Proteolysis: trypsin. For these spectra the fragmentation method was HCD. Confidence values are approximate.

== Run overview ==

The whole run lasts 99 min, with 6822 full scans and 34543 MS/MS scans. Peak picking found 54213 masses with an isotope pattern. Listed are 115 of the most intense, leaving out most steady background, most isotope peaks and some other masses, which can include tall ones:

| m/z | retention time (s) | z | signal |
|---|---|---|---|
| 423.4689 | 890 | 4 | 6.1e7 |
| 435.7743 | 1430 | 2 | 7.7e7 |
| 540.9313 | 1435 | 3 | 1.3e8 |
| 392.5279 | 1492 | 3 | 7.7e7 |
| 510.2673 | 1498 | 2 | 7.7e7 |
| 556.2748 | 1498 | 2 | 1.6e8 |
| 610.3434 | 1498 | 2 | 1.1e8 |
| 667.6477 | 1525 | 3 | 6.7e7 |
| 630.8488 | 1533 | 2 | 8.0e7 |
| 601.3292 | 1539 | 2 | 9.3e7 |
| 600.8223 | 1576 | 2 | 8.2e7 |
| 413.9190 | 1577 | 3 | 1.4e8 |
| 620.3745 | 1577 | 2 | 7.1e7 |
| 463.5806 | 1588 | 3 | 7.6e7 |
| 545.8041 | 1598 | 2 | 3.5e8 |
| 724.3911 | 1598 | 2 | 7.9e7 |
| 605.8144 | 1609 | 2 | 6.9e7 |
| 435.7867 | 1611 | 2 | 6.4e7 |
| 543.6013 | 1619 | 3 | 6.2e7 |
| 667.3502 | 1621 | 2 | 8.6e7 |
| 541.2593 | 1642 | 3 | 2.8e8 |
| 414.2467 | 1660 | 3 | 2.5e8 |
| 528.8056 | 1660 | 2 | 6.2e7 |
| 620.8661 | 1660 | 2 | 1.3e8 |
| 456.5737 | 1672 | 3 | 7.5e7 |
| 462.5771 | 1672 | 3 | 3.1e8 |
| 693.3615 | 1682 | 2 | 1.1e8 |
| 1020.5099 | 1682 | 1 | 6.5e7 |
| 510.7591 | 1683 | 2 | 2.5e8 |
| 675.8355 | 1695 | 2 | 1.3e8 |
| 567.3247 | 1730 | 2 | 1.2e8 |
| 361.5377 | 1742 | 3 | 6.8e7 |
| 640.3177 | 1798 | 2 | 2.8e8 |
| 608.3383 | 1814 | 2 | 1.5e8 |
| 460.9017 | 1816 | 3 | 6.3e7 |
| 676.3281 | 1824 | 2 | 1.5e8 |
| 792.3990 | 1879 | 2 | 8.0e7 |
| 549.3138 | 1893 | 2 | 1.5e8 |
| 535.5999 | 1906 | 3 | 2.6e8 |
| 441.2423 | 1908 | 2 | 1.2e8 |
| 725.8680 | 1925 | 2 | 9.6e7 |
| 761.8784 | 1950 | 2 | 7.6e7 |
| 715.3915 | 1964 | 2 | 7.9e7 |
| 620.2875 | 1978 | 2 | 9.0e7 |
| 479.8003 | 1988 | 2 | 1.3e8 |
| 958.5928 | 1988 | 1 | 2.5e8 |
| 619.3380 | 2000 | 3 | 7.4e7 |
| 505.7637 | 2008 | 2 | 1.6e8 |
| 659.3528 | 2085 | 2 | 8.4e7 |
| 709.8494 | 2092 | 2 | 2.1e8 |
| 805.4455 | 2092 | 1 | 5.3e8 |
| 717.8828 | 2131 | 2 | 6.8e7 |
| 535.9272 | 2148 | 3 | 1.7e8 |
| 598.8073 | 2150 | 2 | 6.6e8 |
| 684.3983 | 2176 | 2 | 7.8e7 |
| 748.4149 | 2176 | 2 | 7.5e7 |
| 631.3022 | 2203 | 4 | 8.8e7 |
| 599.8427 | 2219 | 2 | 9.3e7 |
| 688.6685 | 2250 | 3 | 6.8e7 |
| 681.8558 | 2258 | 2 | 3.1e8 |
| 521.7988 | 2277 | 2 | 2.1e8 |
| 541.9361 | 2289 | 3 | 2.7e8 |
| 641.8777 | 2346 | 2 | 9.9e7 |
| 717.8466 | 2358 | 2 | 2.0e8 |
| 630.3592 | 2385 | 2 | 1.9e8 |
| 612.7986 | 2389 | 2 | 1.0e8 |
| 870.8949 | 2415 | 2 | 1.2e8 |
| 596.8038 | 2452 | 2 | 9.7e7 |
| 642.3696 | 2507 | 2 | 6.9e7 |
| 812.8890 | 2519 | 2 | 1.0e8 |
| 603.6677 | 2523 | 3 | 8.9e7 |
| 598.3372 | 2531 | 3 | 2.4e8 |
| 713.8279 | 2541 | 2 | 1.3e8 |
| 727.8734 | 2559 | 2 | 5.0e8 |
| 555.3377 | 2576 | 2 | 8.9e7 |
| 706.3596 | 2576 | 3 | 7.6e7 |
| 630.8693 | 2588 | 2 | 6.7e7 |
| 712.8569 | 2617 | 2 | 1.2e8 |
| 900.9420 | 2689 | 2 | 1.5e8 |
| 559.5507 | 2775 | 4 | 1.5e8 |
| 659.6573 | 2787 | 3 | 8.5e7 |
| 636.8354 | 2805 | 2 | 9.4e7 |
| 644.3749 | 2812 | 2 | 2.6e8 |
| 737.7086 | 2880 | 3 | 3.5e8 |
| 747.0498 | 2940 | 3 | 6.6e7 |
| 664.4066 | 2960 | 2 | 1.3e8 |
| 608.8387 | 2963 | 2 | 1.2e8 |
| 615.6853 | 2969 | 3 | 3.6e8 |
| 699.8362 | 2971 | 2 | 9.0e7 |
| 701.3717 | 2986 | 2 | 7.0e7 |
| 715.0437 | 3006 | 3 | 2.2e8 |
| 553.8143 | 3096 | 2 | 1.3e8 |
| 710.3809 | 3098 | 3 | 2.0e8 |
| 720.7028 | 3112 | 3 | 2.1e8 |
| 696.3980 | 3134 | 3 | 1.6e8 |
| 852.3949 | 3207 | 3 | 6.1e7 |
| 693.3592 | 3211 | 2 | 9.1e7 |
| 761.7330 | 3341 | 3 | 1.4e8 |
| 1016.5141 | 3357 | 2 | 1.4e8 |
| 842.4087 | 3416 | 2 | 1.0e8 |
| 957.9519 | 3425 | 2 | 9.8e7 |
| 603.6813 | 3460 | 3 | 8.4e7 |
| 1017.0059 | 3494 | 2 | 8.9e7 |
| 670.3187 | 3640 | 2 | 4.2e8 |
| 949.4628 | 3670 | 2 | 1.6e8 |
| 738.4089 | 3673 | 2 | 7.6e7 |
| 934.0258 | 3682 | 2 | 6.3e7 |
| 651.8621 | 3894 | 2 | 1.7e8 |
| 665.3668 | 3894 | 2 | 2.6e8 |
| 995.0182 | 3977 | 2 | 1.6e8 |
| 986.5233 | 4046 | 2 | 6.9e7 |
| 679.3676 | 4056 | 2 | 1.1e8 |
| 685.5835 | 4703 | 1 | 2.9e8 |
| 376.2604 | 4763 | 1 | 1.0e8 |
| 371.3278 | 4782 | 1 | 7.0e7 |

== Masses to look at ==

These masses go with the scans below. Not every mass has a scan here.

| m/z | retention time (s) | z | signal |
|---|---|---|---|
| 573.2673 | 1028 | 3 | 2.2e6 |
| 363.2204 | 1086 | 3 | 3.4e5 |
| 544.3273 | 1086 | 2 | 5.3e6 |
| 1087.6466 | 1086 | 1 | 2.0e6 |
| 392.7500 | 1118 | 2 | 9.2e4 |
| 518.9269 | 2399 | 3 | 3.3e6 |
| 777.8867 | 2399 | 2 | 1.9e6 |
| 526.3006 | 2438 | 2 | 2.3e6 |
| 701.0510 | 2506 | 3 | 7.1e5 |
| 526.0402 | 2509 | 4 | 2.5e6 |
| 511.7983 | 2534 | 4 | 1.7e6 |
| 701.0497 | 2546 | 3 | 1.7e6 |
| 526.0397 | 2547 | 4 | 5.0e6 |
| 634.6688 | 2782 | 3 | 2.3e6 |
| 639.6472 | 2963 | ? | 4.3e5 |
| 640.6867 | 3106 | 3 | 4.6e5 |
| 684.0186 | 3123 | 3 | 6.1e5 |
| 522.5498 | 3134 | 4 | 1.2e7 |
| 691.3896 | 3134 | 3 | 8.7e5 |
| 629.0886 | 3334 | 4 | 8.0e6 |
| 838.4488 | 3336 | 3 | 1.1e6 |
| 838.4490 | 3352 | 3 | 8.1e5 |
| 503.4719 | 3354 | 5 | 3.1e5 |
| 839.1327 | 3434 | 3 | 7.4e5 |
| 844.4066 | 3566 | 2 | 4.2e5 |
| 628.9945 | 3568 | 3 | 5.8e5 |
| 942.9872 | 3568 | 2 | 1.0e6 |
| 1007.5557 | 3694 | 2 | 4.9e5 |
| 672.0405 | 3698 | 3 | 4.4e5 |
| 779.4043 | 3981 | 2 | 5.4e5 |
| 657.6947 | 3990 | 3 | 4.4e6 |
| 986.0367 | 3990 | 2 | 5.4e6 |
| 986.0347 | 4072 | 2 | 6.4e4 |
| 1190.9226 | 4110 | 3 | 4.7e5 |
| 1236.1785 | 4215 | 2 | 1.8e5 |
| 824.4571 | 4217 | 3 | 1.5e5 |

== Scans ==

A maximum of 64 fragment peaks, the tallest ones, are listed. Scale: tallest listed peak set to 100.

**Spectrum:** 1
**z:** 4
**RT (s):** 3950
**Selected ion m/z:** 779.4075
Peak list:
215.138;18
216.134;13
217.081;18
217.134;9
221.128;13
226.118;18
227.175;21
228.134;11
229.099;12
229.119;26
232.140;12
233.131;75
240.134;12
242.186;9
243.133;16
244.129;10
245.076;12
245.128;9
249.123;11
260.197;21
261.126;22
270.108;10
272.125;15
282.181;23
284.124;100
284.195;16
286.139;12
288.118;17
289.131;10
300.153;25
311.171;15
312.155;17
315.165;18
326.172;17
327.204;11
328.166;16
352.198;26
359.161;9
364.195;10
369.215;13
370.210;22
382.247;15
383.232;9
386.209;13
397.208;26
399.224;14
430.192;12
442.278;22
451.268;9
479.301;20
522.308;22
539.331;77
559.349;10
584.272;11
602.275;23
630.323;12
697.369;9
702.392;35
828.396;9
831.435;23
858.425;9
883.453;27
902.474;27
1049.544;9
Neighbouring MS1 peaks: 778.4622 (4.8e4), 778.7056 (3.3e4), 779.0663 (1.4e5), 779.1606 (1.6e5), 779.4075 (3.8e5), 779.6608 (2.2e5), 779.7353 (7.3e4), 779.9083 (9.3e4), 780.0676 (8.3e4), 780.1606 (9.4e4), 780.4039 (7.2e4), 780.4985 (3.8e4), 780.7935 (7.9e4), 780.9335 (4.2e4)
Matches:
1) TADAKDPLAIPADLGFDEDC[Carbamidomethyl]KIVVAEVIK picked at isotope +1 - fair
Fragment matches:
260.197 → y2
559.349 → y5
288.118 → b3
359.161 → b4
244.129 → b5^2
602.275 → b6
883.453 → b9
242.186 → y2-H2O
270.108 → b3-H2O
584.272 → b6-H2O

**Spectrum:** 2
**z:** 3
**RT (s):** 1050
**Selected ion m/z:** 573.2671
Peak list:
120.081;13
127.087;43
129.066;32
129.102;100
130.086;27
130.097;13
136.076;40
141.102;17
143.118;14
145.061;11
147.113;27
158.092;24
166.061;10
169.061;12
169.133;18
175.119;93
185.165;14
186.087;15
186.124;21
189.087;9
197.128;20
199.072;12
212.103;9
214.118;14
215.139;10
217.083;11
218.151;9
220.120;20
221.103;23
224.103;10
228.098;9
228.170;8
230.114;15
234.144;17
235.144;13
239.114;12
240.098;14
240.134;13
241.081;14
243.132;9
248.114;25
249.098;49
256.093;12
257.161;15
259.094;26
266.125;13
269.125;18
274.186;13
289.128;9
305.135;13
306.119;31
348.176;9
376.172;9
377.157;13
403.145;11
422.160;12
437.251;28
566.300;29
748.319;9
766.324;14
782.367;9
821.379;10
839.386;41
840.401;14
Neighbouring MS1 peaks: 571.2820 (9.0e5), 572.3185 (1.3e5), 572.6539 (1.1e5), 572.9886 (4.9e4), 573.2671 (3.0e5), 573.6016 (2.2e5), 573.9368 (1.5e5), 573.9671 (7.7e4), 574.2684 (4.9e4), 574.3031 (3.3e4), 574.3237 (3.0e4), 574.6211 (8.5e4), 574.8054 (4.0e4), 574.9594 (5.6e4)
Matches: none found

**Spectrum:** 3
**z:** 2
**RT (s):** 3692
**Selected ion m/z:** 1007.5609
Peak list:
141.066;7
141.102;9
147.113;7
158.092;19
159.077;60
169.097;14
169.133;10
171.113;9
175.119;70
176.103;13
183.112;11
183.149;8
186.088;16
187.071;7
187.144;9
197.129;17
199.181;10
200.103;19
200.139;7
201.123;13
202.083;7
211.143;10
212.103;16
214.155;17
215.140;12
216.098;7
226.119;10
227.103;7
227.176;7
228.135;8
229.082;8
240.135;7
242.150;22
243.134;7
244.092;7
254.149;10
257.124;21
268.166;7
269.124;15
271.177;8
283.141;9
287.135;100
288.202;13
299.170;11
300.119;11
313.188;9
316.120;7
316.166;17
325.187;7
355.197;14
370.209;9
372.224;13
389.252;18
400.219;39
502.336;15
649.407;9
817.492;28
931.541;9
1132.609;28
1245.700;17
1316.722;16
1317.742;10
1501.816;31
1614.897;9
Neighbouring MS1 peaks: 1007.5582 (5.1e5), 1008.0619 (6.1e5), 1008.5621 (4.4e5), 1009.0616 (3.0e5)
Matches:
1) SAQLIGQAISNNPAFITLR - firm
Fragment matches:
175.119 → y1
288.202 → y2
389.252 → y3
502.336 → y4
649.407 → y5
817.492 → y7
931.541 → y8
1132.609 → y10
1245.700 → y11
1316.722 → y12
1501.816 → y14
1614.897 → y15
159.077 → b2
287.135 → b3
400.219 → b4
158.092 → y1-NH3
271.177 → y2-NH3
372.224 → y3-NH3
141.066 → b2-H2O
269.124 → b3-H2O
141.102 → int. PA-CO
169.097 → int. PA
171.113 → int. IG
183.112 → int. IS-H2O
186.088 → int. GQ
187.144 → int. IT-CO
197.129 → int. IT-H2O
199.181 → int. LI-CO
200.103 → int. AQ
201.123 → int. IS
202.083 → int. SN
212.103 → int. NP
214.155 → int. QL-CO
215.140 → int. IT
227.176 → int. LI
242.150 → int. QL
257.124 → int. GQA
283.141 → int. NPA
299.170 → int. IGQ
313.188 → int. AQL
316.166 → int. PAF
370.209 → int. IGQA

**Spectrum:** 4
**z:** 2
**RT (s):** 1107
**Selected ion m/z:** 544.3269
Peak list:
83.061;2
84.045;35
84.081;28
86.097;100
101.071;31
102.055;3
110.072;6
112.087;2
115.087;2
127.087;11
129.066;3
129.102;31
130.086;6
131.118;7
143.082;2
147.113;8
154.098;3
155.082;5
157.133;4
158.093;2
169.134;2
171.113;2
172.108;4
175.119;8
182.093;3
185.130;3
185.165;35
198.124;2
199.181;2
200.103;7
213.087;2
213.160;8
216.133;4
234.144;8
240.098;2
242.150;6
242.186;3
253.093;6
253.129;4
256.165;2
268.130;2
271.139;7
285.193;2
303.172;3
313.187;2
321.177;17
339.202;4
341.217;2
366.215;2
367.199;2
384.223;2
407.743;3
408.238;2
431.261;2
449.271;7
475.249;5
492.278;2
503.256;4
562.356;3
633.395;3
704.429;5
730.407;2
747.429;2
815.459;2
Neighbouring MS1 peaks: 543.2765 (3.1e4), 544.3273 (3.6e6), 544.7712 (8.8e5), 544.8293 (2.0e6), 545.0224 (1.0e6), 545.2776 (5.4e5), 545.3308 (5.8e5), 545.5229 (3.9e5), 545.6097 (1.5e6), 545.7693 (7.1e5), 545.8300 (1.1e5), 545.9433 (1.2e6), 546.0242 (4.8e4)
Matches:
1) [Carbamyl]-VLQAALKSSK - good
Fragment matches:
147.113 → y1
234.144 → y2
321.177 → y3
449.271 → y4
562.356 → y5
633.395 → y6
704.429 → y7
143.082 → b1
256.165 → b2
384.223 → b3
129.102 → y1-H2O
130.086 → y1-NH3
216.133 → y2-H2O
431.261 → y4-H2O
815.459 → y8-NH3
407.743 → y8-H2O^2
408.238 → y8-NH3^2
366.215 → b3-H2O
367.199 → b3-NH3
115.087 → a1
271.139 → int. QAA
313.187 → int. LQA
84.045 → immonium Q-NH3
84.081 → immonium K-NH3
86.097 → immonium L/I
101.071 → immonium Q

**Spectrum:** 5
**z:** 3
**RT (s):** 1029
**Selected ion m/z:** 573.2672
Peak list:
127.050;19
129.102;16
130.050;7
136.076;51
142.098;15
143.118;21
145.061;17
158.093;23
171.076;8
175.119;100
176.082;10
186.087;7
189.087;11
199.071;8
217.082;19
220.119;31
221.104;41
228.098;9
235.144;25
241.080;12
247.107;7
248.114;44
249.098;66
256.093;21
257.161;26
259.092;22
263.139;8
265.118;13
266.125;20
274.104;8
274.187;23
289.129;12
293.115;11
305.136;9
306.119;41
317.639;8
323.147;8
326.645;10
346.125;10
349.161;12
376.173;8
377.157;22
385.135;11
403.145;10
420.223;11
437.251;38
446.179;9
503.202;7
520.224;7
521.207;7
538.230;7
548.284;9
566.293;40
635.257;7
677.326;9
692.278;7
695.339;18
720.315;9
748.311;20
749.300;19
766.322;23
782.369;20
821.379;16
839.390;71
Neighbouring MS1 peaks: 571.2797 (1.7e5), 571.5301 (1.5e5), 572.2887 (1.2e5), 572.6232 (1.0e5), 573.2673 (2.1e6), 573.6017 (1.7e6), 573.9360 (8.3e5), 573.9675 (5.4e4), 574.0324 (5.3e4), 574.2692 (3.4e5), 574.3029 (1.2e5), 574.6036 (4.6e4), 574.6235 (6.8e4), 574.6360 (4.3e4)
Matches: no peptide assigned

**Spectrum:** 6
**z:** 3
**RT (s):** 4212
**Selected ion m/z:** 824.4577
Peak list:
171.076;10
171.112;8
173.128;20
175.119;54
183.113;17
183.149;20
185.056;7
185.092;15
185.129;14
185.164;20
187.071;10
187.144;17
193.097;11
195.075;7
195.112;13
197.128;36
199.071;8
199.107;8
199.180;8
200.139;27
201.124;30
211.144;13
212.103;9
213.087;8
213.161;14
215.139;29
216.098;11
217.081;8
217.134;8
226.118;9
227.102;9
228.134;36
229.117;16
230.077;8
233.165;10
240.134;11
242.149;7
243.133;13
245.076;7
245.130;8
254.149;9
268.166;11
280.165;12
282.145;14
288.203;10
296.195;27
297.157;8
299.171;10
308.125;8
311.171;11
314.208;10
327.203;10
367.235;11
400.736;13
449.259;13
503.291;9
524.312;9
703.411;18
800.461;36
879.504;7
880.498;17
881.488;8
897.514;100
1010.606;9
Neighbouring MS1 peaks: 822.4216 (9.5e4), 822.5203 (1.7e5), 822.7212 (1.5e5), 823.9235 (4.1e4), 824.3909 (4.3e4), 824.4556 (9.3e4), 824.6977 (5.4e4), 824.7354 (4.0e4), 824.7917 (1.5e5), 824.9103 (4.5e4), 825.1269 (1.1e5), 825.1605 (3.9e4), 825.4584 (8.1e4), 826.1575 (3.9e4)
Matches:
1) LTVLNIADNSISGYLPPSLTNLR - good
Fragment matches:
175.119 → y1
288.203 → y2
503.291 → y4
703.411 → y6
800.461 → y7
400.736 → y7^2
897.514 → y8
449.259 → y8^2
1010.606 → y9
215.139 → b2
314.208 → b3
879.504 → y8-H2O
197.128 → b2-H2O
296.195 → b3-H2O
524.312 → b5-NH3
187.144 → a2
173.128 → int. TV-CO
183.113 → int. TV-H2O
183.149 → int. LP-CO
185.092 → int. PS
185.129 → int. IA
185.164 → int. VL-CO
187.071 → int. AD
195.112 → int. PP
200.139 → int. LN-CO
201.124 → int. TV
211.144 → int. LP
213.161 → int. VL
216.098 → int. TN
228.134 → int. LN
230.077 → int. DN
282.145 → int. PPS
299.171 → int. NIA
308.125 → int. SGY
327.203 → int. VLN

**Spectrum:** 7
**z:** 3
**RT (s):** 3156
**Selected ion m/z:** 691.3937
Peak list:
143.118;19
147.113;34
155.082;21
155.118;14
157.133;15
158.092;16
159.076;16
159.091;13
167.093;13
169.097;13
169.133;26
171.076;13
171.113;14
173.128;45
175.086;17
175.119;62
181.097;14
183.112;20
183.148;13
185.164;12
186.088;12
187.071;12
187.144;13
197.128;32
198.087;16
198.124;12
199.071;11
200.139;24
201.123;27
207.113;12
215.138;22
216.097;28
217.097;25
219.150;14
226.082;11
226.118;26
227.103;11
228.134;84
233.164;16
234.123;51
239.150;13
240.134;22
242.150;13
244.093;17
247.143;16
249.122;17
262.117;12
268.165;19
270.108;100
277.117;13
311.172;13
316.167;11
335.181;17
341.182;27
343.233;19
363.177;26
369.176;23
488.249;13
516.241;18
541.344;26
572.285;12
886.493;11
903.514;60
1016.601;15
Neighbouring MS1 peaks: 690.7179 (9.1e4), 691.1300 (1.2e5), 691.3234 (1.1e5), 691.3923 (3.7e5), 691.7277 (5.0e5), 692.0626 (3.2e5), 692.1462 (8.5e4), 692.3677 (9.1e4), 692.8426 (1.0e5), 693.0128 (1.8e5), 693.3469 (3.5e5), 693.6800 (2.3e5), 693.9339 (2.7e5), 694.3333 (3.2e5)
Matches:
1) [Formyl]-AKLTPGDVFVIPAGHPVAVR - speculative
2) AK[Formyl]LTPGDVFVIPAGHPVAVR - speculative
Fragment matches under the best match:
175.119 → y1
541.344 → y5
903.514 → y9
1016.601 → y10
228.134 → b2
171.113 → b3^2
158.092 → y1-NH3
886.493 → y9-NH3
200.139 → a2
226.118 → int. PAG
268.165 → int. PVA
270.108 → int. PGD
343.233 → int. KLT
363.177 → int. PAGH
369.176 → int. PGDV
516.241 → int. PGDVF

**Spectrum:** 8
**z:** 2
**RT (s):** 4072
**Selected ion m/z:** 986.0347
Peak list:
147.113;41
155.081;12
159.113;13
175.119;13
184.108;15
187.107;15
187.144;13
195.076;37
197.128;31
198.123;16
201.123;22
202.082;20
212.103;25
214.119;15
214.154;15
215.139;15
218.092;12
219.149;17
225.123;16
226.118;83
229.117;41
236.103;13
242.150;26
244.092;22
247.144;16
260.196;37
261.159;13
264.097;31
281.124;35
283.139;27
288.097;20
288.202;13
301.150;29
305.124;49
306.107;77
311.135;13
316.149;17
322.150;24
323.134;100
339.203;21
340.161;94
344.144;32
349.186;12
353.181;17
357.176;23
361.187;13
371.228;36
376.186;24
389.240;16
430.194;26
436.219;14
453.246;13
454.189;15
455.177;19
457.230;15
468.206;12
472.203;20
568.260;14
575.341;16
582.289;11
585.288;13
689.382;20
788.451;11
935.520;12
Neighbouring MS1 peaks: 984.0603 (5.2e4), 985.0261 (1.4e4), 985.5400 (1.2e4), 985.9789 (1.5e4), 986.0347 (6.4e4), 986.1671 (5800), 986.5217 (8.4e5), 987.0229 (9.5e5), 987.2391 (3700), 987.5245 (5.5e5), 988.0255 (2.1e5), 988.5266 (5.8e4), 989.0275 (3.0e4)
Matches:
1) NPQLQDLNIFVNSVEIK - firm
Fragment matches:
147.113 → y1
260.196 → y2
389.240 → y3
575.341 → y5
689.382 → y6
788.451 → y7
935.520 → y8
212.103 → b2
340.161 → b3
453.246 → b4
371.228 → y3-H2O
195.076 → b2-NH3
322.150 → b3-H2O
323.134 → b3-NH3
436.219 → b4-NH3
184.108 → a2
283.139 → int. VNS-H2O
301.150 → int. VNS
316.149 → int. SVE
339.203 → int. PQL
357.176 → int. LQD
361.187 → int. FVN
430.194 → int. NSVE
582.289 → int. PQLQD

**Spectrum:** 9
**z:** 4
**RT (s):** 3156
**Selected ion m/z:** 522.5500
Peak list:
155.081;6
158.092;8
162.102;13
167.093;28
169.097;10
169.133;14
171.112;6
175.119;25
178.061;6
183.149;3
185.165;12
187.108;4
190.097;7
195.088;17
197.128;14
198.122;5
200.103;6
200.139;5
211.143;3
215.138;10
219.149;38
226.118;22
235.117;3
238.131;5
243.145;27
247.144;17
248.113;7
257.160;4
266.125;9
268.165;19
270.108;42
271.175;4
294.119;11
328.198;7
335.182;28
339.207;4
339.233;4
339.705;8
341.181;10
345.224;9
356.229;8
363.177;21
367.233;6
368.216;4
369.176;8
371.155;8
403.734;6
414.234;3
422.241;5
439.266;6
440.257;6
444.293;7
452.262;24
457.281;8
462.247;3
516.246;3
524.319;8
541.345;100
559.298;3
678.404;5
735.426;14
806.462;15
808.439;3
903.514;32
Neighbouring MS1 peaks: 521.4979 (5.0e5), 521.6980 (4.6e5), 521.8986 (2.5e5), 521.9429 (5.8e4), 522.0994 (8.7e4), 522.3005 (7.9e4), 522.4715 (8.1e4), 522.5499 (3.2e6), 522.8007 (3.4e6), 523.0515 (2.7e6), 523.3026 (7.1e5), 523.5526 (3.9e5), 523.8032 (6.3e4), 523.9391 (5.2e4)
Matches:
1) AK[Carbamyl]LTPGDVFVIPAGHPVAVR - tentative
2) [Carbamyl]-AKLTPGDVFVIPAGHPVAVR - speculative
Fragment matches under the best match:
175.119 → y1
345.224 → y3
444.293 → y4
541.345 → y5
271.175 → y5^2
678.404 → y6
339.705 → y6^2
735.426 → y7
368.216 → y7^2
806.462 → y8
403.734 → y8^2
903.514 → y9
452.262 → y9^2
243.145 → b2
356.229 → b3
457.281 → b4
158.092 → y1-NH3
257.160 → y2-NH3
328.198 → y3-NH3
524.319 → y5-NH3
226.118 → b2-NH3
439.266 → b4-H2O
155.081 → int. PG
167.093 → int. GH-CO
169.097 → int. PA
169.133 → int. PV-CO
171.112 → int. VA
183.149 → int. IP-CO
195.088 → int. GH
197.128 → int. PV
211.143 → int. IP
215.138 → int. LT
219.149 → int. VF-CO
235.117 → int. HP
247.144 → int. VF
266.125 → int. AGH
268.165 → int. PVA
270.108 → int. PGD
363.177 → int. PAGH
367.233 → int. PVAV
369.176 → int. PGDV
371.155 → int. TPGD
516.246 → int. PGDVF
559.298 → int. PAGHPV

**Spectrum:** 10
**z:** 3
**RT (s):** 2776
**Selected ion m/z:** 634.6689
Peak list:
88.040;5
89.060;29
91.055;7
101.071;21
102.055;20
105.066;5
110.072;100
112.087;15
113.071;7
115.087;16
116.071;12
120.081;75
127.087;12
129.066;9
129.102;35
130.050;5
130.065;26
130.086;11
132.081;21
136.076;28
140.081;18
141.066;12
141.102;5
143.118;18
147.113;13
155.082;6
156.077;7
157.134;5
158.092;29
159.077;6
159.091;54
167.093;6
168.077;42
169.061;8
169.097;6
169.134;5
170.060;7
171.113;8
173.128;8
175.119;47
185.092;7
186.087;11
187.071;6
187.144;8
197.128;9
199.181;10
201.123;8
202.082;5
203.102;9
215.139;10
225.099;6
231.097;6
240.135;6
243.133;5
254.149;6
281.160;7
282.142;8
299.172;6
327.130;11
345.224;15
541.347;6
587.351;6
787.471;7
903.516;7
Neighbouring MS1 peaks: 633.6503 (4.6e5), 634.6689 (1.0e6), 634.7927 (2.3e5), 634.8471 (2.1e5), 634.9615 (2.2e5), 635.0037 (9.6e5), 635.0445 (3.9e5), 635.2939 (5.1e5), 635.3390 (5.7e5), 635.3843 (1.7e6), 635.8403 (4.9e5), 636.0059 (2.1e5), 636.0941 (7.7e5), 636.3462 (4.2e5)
Matches:
1) QGLITESDRDSIIEGLR - good
Fragment matches:
175.119 → y1
345.224 → y3
587.351 → y5
787.471 → y7
186.087 → b2
299.172 → b3
168.077 → b2-H2O
169.061 → b2-NH3
281.160 → b3-H2O
282.142 → b3-NH3
101.071 → a1
158.092 → a2
88.040 → immonium D
102.055 → immonium E
112.087 → immonium R-NH3

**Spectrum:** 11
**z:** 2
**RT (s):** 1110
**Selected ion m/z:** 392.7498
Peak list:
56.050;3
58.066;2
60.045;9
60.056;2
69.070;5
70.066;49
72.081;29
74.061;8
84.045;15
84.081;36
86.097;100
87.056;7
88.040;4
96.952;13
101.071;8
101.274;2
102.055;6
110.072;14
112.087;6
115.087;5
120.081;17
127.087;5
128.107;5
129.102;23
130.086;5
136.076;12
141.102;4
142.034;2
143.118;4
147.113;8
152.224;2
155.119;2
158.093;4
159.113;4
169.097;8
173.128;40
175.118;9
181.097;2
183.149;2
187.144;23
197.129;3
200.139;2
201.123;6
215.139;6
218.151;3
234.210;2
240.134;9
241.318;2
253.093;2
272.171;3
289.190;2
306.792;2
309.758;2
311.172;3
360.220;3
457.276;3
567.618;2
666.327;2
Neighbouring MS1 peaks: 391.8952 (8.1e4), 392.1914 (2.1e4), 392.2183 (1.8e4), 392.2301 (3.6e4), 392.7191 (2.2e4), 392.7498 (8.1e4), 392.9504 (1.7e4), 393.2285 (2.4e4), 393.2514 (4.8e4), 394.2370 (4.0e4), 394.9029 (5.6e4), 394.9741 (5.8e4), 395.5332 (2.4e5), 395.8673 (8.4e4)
Matches:
1) TLLPAAAK - firm
Fragment matches:
147.113 → y1
218.151 → y2
289.190 → y3
360.220 → y4
457.276 → y5
215.139 → b2
129.102 → y1-H2O
130.086 → y1-NH3
200.139 → y2-H2O
201.123 → y2-NH3
197.129 → b2-H2O
74.061 → a1
187.144 → a2
240.134 → int. PAA
311.172 → int. PAAA
70.066 → immonium P
84.081 → immonium K-NH3
86.097 → immonium L/I

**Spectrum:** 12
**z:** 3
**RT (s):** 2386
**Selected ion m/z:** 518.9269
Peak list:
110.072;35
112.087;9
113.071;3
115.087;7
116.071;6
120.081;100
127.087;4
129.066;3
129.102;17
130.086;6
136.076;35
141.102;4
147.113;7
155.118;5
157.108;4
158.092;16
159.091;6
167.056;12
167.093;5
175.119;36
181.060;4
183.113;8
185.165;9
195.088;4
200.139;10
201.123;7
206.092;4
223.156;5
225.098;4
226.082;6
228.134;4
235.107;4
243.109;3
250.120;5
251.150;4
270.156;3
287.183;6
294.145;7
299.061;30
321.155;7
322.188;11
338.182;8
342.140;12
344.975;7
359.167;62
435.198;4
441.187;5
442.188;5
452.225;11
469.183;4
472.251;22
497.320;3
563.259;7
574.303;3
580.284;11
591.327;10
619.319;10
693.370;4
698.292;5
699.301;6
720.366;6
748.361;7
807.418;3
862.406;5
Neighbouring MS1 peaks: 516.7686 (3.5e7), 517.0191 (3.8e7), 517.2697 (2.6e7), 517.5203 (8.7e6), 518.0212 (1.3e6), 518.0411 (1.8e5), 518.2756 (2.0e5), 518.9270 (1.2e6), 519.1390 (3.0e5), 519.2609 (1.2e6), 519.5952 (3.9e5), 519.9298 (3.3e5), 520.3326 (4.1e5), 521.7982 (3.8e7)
Matches:
1) RSDLFENLQNYR - firm
Fragment matches:
175.119 → y1
338.182 → y2
452.225 → y3
580.284 → y4
693.370 → y5
807.418 → y6
359.167 → b3
472.251 → b4
619.319 → b5
748.361 → b6
862.406 → b7
157.108 → y1-H2O
158.092 → y1-NH3
321.155 → y2-NH3
435.198 → y3-NH3
563.259 → y4-NH3
342.140 → b3-NH3
591.327 → a5
720.366 → a6
200.139 → int. NL-CO
228.134 → int. NL
243.109 → int. QN
112.087 → immonium R-NH3
120.081 → immonium F
136.076 → immonium Y

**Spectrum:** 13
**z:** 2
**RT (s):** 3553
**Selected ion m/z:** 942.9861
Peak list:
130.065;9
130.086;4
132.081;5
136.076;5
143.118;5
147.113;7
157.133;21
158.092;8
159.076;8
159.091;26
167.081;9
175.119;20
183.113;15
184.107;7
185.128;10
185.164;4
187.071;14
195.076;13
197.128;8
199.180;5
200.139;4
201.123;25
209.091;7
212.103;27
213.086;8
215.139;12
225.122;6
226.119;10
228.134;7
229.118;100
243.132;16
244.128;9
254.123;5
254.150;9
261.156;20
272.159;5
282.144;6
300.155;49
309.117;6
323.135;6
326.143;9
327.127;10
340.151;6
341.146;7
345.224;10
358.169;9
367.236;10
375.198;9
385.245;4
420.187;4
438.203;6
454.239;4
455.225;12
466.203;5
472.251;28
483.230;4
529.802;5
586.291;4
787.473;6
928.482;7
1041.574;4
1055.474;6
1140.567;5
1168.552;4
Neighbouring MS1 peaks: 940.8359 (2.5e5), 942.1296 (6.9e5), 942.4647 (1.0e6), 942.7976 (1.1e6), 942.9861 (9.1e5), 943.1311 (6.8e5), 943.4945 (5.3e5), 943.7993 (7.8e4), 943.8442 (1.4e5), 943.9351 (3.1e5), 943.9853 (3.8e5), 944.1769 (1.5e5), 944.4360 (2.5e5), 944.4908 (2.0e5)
Relative to scan 10, the neutral mass is about 17.03 Da lighter. Recurring here: that scan's y1, y3 and y7. Moved by the same mass: scan 10's b3 to 282.144.
Matches:
1) [Gln->pyro-Glu]-QGLITESDRDSIIEGLR - good
Fragment matches:
175.119 → y1
345.224 → y3
787.473 → y7
529.802 → y9^2
282.144 → b3
158.092 → y1-NH3
1041.574 → y9-NH3
483.230 → b9-H2O^2
254.150 → a3

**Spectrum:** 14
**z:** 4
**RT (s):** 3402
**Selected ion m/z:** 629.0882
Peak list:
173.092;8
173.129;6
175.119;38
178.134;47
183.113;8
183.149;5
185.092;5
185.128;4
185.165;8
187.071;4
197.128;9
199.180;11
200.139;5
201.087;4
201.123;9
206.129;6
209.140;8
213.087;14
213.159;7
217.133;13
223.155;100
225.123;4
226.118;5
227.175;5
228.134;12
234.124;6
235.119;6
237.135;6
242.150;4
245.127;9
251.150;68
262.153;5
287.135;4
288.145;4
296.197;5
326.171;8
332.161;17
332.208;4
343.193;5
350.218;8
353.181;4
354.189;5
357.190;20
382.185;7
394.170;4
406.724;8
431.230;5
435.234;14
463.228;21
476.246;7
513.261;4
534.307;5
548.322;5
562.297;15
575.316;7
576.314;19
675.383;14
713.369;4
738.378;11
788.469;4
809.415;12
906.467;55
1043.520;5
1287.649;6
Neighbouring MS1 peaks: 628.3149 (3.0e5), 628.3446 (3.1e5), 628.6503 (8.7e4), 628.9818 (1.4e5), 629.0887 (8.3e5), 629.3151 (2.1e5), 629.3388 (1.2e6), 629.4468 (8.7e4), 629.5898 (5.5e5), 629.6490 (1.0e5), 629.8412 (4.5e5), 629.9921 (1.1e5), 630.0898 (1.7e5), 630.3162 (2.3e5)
Matches:
1) HIPDLHVLISTPFHPAYVTAER - firm
Fragment matches:
175.119 → y1
476.246 → y4
575.316 → y5
738.378 → y6
809.415 → y7
906.467 → y8
1043.520 → y9
1287.649 → y11
251.150 → b2
463.228 → b4
576.314 → b5
713.369 → b6
357.190 → b6^2
406.724 → b7^2
287.135 → y2-NH3
513.261 → y9-H2O^2
223.155 → a2
435.234 → a4
548.322 → a5
173.092 → int. TA
173.129 → int. IS-CO
183.113 → int. IS-H2O
185.092 → int. PD-CO
185.165 → int. VL-CO
199.180 → int. LI-CO
201.087 → int. AE
201.123 → int. IS
209.140 → int. HV-CO
213.087 → int. PD
213.159 → int. VL
217.133 → int. PF-CO
227.175 → int. LI
235.119 → int. HP
237.135 → int. HV
245.127 → int. PF
326.171 → int. IPD
332.161 → int. PAY
350.218 → int. LHV
382.185 → int. PFH
431.230 → int. PAYV
562.297 → int. PDLHV
675.383 → int. PDLHVL

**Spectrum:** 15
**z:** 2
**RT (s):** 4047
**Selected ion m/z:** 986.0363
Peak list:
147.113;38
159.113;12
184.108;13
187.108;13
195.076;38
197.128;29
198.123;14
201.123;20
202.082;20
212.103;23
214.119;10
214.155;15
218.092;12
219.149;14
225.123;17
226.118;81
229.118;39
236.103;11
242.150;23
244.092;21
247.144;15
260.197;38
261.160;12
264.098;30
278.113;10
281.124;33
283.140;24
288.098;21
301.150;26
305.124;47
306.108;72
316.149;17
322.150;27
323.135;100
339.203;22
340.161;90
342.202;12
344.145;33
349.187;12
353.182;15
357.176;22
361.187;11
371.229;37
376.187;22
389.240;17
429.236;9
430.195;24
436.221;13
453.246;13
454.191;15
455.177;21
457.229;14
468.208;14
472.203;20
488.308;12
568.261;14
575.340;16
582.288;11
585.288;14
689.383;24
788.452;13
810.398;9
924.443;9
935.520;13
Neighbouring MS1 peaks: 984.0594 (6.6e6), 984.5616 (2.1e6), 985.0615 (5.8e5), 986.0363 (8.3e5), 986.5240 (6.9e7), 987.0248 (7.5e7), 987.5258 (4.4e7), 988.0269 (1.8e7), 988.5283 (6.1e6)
Same precursor as scan 8 and at about the same time. Shared peaks include scan 8's b4, y1, y2, y3, y5, y6, y7 and y8.
Matches:
1) NPQLQDLNIFVNSVEIK - good
Fragment matches:
147.113 → y1
260.197 → y2
389.240 → y3
488.308 → y4
575.340 → y5
689.383 → y6
788.452 → y7
935.520 → y8
212.103 → b2
340.161 → b3
453.246 → b4
371.229 → y3-H2O
195.076 → b2-NH3
322.150 → b3-H2O
323.135 → b3-NH3
436.221 → b4-NH3
184.108 → a2
283.140 → int. VNS-H2O
301.150 → int. VNS
316.149 → int. SVE
339.203 → int. PQL
342.202 → int. VEI
357.176 → int. LQD
361.187 → int. FVN
429.236 → int. SVEI
430.195 → int. NSVE
582.288 → int. PQLQD

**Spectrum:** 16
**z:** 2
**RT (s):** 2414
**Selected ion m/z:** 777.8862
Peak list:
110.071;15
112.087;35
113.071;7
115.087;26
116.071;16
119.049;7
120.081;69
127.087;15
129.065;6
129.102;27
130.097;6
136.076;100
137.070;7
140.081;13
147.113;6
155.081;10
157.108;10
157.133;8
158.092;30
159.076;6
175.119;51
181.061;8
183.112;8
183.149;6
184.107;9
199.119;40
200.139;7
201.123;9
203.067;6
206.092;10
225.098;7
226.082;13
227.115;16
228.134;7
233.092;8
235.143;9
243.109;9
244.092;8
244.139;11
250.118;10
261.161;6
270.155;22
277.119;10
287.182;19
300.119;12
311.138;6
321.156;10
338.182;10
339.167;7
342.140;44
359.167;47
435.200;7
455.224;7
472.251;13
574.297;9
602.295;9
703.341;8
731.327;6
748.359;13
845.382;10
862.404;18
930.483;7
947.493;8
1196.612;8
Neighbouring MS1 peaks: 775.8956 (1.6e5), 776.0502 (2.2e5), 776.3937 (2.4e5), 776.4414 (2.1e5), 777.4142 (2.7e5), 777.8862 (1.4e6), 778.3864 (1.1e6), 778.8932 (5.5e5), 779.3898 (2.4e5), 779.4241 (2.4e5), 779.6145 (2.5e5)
Same neutral mass as scan 12, at another charge and at about the same time. Recurring here: scan 12's b3, b4, b6, b7, y1 and y2.
Matches:
1) RSDLFENLQNYR - firm
Fragment matches:
175.119 → y1
338.182 → y2
1196.612 → y9
244.139 → b2
359.167 → b3
472.251 → b4
748.359 → b6
862.404 → b7
157.108 → y1-H2O
158.092 → y1-NH3
321.156 → y2-NH3
435.200 → y3-NH3
227.115 → b2-NH3
342.140 → b3-NH3
455.224 → b4-NH3
602.295 → b5-NH3
845.382 → b7-NH3
200.139 → int. NL-CO
203.067 → int. SD
226.082 → int. EN-H2O
228.134 → int. NL
243.109 → int. QN
244.092 → int. EN
261.161 → int. LF
277.119 → int. FE
112.087 → immonium R-NH3
120.081 → immonium F
136.076 → immonium Y

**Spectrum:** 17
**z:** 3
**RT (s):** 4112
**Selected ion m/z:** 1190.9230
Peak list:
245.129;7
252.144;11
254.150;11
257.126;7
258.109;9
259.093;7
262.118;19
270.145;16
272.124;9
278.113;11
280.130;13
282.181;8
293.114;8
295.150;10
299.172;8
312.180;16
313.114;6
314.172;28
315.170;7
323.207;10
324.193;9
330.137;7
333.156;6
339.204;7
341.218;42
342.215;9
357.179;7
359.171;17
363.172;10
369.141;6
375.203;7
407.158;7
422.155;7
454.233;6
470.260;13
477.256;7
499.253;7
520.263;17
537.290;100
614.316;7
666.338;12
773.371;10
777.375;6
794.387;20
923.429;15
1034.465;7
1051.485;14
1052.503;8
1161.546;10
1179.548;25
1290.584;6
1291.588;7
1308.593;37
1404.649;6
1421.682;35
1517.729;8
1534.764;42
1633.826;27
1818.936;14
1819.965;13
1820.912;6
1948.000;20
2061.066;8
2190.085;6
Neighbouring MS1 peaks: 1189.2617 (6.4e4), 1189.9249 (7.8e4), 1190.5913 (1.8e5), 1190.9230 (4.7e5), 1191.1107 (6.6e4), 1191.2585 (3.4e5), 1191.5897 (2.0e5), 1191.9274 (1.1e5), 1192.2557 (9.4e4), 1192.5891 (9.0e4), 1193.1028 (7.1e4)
Matches:
1) NILEAAFNTNYEEIEK[Carboxymethyl]VLLEQQEQEPQHR - speculative
Fragment matches:
312.180 → y2
537.290 → y4
666.338 → y5
794.387 → y6
923.429 → y7
1051.485 → y8
1179.548 → y9
1308.593 → y10
1421.682 → y11
1534.764 → y12
1633.826 → y13
341.218 → b3
470.260 → b4
1517.729 → b25^2
295.150 → y2-NH3
520.263 → y4-NH3
777.375 → y6-NH3
1034.465 → y8-NH3
1161.546 → y9-H2O
1290.584 → y10-H2O
1291.588 → y10-NH3
1404.649 → y11-NH3
323.207 → b3-H2O
324.193 → b3-NH3
257.126 → int. QQ
258.109 → int. EQ
259.093 → int. EE
262.118 → int. FN
272.124 → int. EAA
278.113 → int. NY
293.114 → int. YE
314.172 → int. LEA
333.156 → int. AFN
407.158 → int. NYE
422.155 → int. YEE
499.253 → int. LEQQ

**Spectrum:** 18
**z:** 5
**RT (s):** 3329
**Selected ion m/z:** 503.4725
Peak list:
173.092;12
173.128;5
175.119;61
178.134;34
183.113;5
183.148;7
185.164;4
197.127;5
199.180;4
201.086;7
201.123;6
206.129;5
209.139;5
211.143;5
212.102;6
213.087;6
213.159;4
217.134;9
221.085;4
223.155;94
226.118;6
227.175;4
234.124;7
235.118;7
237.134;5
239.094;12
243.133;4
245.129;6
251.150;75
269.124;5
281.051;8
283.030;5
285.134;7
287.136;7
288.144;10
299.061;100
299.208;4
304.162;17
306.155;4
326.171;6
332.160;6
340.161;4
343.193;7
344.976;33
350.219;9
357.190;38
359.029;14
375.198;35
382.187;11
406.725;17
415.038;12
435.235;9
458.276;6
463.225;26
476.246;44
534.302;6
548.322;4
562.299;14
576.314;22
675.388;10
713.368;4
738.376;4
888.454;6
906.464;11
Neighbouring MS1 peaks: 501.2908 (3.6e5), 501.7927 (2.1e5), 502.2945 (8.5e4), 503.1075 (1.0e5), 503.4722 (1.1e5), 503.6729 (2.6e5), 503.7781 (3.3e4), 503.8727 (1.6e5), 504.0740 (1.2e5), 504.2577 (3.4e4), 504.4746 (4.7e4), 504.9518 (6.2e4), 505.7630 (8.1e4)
The same neutral mass as scan 14, at another charge. Recurring here: that scan's b5, b6, b6^2, b7^2, y1, y4, y6 and y8.
Matches:
1) HIPDLHVLISTPFHPAYVTAER - firm
Fragment matches:
175.119 → y1
304.162 → y2
375.198 → y3
476.246 → y4
738.376 → y6
906.464 → y8
251.150 → b2
463.225 → b4
576.314 → b5
713.368 → b6
357.190 → b6^2
406.725 → b7^2
287.136 → y2-NH3
888.454 → y8-H2O
223.155 → a2
435.235 → a4
548.322 → a5
173.092 → int. TA
173.128 → int. IS-CO
183.113 → int. IS-H2O
183.148 → int. IP-CO
185.164 → int. VL-CO
199.180 → int. LI-CO
201.086 → int. AE
201.123 → int. IS
209.139 → int. HV-CO
211.143 → int. IP
213.087 → int. PD
213.159 → int. VL
217.134 → int. PF-CO
227.175 → int. LI
235.118 → int. HP
237.134 → int. HV
245.129 → int. PF
285.134 → int. FH
306.155 → int. HPA
326.171 → int. IPD
332.160 → int. PAY
350.219 → int. LHV
382.187 → int. PFH
562.299 → int. PDLHV

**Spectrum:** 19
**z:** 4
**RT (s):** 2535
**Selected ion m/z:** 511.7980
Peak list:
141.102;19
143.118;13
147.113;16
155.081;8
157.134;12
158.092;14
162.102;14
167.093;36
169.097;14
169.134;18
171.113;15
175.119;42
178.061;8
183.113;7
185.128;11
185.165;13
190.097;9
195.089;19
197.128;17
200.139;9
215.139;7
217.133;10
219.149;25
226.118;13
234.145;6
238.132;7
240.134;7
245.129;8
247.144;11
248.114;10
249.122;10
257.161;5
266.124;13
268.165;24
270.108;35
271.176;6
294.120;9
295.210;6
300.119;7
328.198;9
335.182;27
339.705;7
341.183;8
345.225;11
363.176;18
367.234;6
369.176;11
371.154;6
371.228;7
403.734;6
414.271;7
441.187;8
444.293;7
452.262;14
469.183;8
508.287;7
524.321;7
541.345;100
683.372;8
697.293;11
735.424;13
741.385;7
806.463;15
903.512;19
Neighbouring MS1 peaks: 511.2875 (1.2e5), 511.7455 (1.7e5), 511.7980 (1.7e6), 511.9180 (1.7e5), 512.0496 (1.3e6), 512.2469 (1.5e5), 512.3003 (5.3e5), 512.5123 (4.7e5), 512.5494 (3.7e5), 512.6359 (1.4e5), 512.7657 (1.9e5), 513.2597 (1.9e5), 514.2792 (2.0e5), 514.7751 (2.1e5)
Matches:
1) AKLTPGDVFVIPAGHPVAVR - firm
Fragment matches:
175.119 → y1
345.225 → y3
444.293 → y4
541.345 → y5
271.176 → y5^2
339.705 → y6^2
735.424 → y7
806.463 → y8
403.734 → y8^2
903.512 → y9
452.262 → y9^2
200.139 → b2
414.271 → b4
683.372 → b7
158.092 → y1-NH3
257.161 → y2-NH3
328.198 → y3-NH3
524.321 → y5-NH3
183.113 → b2-NH3
295.210 → b3-H2O
226.118 → int. PAG
266.124 → int. AGH
268.165 → int. PVA
270.108 → int. PGD
363.176 → int. PAGH
367.234 → int. PVAV
369.176 → int. PGDV
371.154 → int. TPGD

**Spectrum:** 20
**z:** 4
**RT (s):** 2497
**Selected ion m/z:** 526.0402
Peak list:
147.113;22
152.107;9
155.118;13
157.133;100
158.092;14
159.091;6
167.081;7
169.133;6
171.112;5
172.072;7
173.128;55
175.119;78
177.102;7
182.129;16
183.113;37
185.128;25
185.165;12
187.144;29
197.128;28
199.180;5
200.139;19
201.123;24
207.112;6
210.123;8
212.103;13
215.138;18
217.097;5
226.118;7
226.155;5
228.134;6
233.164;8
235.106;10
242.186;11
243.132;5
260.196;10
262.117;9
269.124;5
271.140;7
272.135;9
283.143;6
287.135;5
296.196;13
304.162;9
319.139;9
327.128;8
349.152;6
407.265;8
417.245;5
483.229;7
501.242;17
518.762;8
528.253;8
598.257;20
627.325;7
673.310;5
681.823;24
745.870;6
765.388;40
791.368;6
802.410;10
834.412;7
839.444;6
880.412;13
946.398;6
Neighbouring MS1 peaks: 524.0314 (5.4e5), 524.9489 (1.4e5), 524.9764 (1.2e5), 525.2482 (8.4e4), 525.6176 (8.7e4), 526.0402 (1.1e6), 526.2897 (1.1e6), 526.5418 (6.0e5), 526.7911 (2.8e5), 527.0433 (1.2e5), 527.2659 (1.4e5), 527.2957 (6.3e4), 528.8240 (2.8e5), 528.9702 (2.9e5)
Matches:
1) AILTVLKPNDRDSFNLER - good
Fragment matches:
175.119 → y1
304.162 → y2
417.245 → y3
765.388 → y6
880.412 → y7
518.762 → y8^2
681.823 → y11^2
745.870 → y12^2
802.410 → y13^2
185.128 → b2
158.092 → y1-NH3
287.135 → y2-NH3
673.310 → y11-NH3^2
157.133 → a2
327.128 → int. PND
349.152 → int. SFN
483.229 → int. PNDR
598.257 → int. PNDRD

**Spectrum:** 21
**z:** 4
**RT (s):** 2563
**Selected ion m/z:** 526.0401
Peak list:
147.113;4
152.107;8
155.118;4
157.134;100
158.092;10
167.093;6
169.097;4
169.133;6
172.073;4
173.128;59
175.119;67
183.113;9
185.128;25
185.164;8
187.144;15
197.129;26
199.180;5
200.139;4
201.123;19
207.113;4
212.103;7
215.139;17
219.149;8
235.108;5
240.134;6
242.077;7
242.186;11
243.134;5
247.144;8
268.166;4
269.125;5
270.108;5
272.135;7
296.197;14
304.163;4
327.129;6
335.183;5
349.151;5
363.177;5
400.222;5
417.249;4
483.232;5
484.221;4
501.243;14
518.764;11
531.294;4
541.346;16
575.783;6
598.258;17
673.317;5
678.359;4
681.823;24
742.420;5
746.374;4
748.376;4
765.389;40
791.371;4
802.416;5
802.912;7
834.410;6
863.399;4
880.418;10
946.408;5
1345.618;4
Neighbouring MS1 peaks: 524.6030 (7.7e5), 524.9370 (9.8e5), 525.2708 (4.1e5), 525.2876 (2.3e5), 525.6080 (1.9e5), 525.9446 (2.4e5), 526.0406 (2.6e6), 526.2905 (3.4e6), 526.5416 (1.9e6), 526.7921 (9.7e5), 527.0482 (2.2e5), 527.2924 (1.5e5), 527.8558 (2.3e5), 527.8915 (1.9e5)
Same precursor as scan 20. Shared peaks include scan 20's y1, y2, y3, y6, y7, y8^2, y11^2 and y13^2.
Matches:
1) AILTVLKPNDRDSFNLER - good
Fragment matches:
175.119 → y1
304.163 → y2
417.249 → y3
531.294 → y4
678.359 → y5
765.389 → y6
880.418 → y7
518.764 → y8^2
681.823 → y11^2
802.416 → y13^2
185.128 → b2
158.092 → y1-NH3
400.222 → y3-NH3
748.376 → y6-NH3
863.399 → y7-NH3
1345.618 → y11-NH3
673.317 → y11-NH3^2
157.134 → a2
173.128 → int. TV-CO
183.113 → int. TV-H2O
187.144 → int. LT-CO
197.129 → int. LT-H2O
201.123 → int. TV
207.113 → int. SF-CO
212.103 → int. PN
215.139 → int. LT
235.108 → int. SF
242.186 → int. LK
243.134 → int. LE
272.135 → int. DR
327.129 → int. PND
349.151 → int. SFN
483.232 → int. PNDR
598.258 → int. PNDRD
802.912 → y13^2 iso1

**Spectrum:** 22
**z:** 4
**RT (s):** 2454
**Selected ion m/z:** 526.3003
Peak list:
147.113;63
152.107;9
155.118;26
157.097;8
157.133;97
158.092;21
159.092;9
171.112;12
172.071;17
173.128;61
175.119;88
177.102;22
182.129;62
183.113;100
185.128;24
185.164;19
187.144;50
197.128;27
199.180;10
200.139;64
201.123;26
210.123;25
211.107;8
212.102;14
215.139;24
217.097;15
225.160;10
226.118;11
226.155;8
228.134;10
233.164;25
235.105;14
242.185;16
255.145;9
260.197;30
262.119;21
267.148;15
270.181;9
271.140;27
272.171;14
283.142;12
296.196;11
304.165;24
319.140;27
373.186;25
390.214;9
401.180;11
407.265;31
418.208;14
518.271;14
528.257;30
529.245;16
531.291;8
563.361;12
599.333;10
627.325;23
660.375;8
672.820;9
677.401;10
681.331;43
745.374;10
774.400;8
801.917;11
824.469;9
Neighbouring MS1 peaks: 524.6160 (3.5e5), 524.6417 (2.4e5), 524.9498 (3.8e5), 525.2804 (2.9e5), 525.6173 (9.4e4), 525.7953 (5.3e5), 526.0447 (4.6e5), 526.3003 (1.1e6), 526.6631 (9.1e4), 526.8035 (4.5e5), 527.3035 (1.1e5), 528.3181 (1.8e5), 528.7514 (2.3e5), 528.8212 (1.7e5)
Matches:
1) AILTVLKPNDRNSFNIER picked at isotope +2 - tentative
2) AILTVLKPNDRNSFNLER picked at isotope +2 - tentative
Fragment matches under the best match:
175.119 → y1
304.165 → y2
531.291 → y4
518.271 → y8^2
681.331 → y11^2
745.374 → y12^2
801.917 → y13^2
185.128 → b2
158.092 → y1-NH3
672.820 → y11-NH3^2
157.133 → a2

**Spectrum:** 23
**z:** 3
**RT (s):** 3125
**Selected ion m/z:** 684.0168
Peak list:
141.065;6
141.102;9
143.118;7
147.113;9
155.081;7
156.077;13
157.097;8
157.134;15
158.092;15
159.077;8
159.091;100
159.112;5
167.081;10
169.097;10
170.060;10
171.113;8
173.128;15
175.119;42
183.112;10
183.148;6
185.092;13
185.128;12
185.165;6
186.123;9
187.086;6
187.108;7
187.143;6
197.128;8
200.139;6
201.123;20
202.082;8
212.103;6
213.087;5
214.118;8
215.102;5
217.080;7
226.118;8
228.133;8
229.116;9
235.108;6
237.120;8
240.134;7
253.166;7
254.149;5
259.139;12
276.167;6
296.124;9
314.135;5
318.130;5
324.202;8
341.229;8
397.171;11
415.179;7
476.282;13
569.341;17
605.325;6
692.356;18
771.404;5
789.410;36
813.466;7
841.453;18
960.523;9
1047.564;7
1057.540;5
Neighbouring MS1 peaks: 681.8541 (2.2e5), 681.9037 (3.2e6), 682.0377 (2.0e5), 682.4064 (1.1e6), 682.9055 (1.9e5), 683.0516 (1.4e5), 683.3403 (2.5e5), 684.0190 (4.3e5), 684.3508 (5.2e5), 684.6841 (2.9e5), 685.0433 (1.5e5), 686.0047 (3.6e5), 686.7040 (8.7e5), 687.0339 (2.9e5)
Matches:
1) ALRLDTGNFSWPSETVTR - firm
Fragment matches:
175.119 → y1
276.167 → y2
476.282 → y4
605.325 → y5
692.356 → y6
789.410 → y7
185.128 → b2
341.229 → b3
569.341 → b5
841.453 → b8
158.092 → y1-NH3
259.139 → y2-NH3
771.404 → y7-H2O
324.202 → b3-NH3
1057.540 → b10-H2O
157.134 → a2
141.065 → int. TG-H2O
157.097 → int. PS-CO
159.077 → int. TG
167.081 → int. PS-H2O
173.128 → int. TV-CO
183.112 → int. TV-H2O
185.092 → int. PS
201.123 → int. TV
217.080 → int. DT
229.116 → int. LD
235.108 → int. FS
296.124 → int. PSE-H2O
314.135 → int. PSE
318.130 → int. SET
415.179 → int. PSET
159.091 → immonium W

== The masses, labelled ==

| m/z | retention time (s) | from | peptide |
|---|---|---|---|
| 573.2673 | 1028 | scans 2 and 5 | unassigned |
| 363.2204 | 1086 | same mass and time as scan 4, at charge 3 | [Carbamyl]-VLQAALKSSK |
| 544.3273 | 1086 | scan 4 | [Carbamyl]-VLQAALKSSK |
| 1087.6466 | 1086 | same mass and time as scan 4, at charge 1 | [Carbamyl]-VLQAALKSSK |
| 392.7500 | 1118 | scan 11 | TLLPAAAK |
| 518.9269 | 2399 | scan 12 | RSDLFENLQNYR |
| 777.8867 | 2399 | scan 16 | RSDLFENLQNYR |
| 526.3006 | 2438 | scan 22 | AILTVLKPNDRNSFNIER picked at isotope +2 (only a guess) |
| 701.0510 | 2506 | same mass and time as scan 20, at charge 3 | AILTVLKPNDRDSFNLER |
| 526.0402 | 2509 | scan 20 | AILTVLKPNDRDSFNLER |
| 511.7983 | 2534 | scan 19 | AKLTPGDVFVIPAGHPVAVR |
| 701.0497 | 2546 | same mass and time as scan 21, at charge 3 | AILTVLKPNDRDSFNLER |
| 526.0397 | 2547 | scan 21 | AILTVLKPNDRDSFNLER |
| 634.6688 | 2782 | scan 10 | QGLITESDRDSIIEGLR |
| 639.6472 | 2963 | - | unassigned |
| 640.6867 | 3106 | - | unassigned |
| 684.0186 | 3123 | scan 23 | ALRLDTGNFSWPSETVTR |
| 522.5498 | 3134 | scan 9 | AK[Carbamyl]LTPGDVFVIPAGHPVAVR (site uncertain) |
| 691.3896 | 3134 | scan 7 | [Formyl]-AKLTPGDVFVIPAGHPVAVR (only a guess) |
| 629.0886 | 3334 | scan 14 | HIPDLHVLISTPFHPAYVTAER |
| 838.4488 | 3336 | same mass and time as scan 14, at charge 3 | HIPDLHVLISTPFHPAYVTAER |
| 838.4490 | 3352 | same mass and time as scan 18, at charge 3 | HIPDLHVLISTPFHPAYVTAER |
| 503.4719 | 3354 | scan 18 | HIPDLHVLISTPFHPAYVTAER |
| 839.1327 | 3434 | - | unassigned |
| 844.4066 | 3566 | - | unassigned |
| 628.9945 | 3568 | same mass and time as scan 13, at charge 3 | [Gln->pyro-Glu]-QGLITESDRDSIIEGLR |
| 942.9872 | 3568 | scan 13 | [Gln->pyro-Glu]-QGLITESDRDSIIEGLR |
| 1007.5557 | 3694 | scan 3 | SAQLIGQAISNNPAFITLR |
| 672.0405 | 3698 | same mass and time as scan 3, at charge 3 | SAQLIGQAISNNPAFITLR |
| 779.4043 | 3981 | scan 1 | TADAKDPLAIPADLGFDEDC[Carbamidomethyl]KIVVAEVIK picked at isotope +1 (uncertain) |
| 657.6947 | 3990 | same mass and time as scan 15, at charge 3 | NPQLQDLNIFVNSVEIK |
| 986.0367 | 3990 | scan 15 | NPQLQDLNIFVNSVEIK |
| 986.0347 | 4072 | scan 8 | NPQLQDLNIFVNSVEIK |
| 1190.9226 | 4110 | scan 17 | NILEAAFNTNYEEIEK[Carboxymethyl]VLLEQQEQEPQHR (only a guess) |
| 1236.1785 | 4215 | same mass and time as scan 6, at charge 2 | LTVLNIADNSISGYLPPSLTNLR |
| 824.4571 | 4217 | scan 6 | LTVLNIADNSISGYLPPSLTNLR |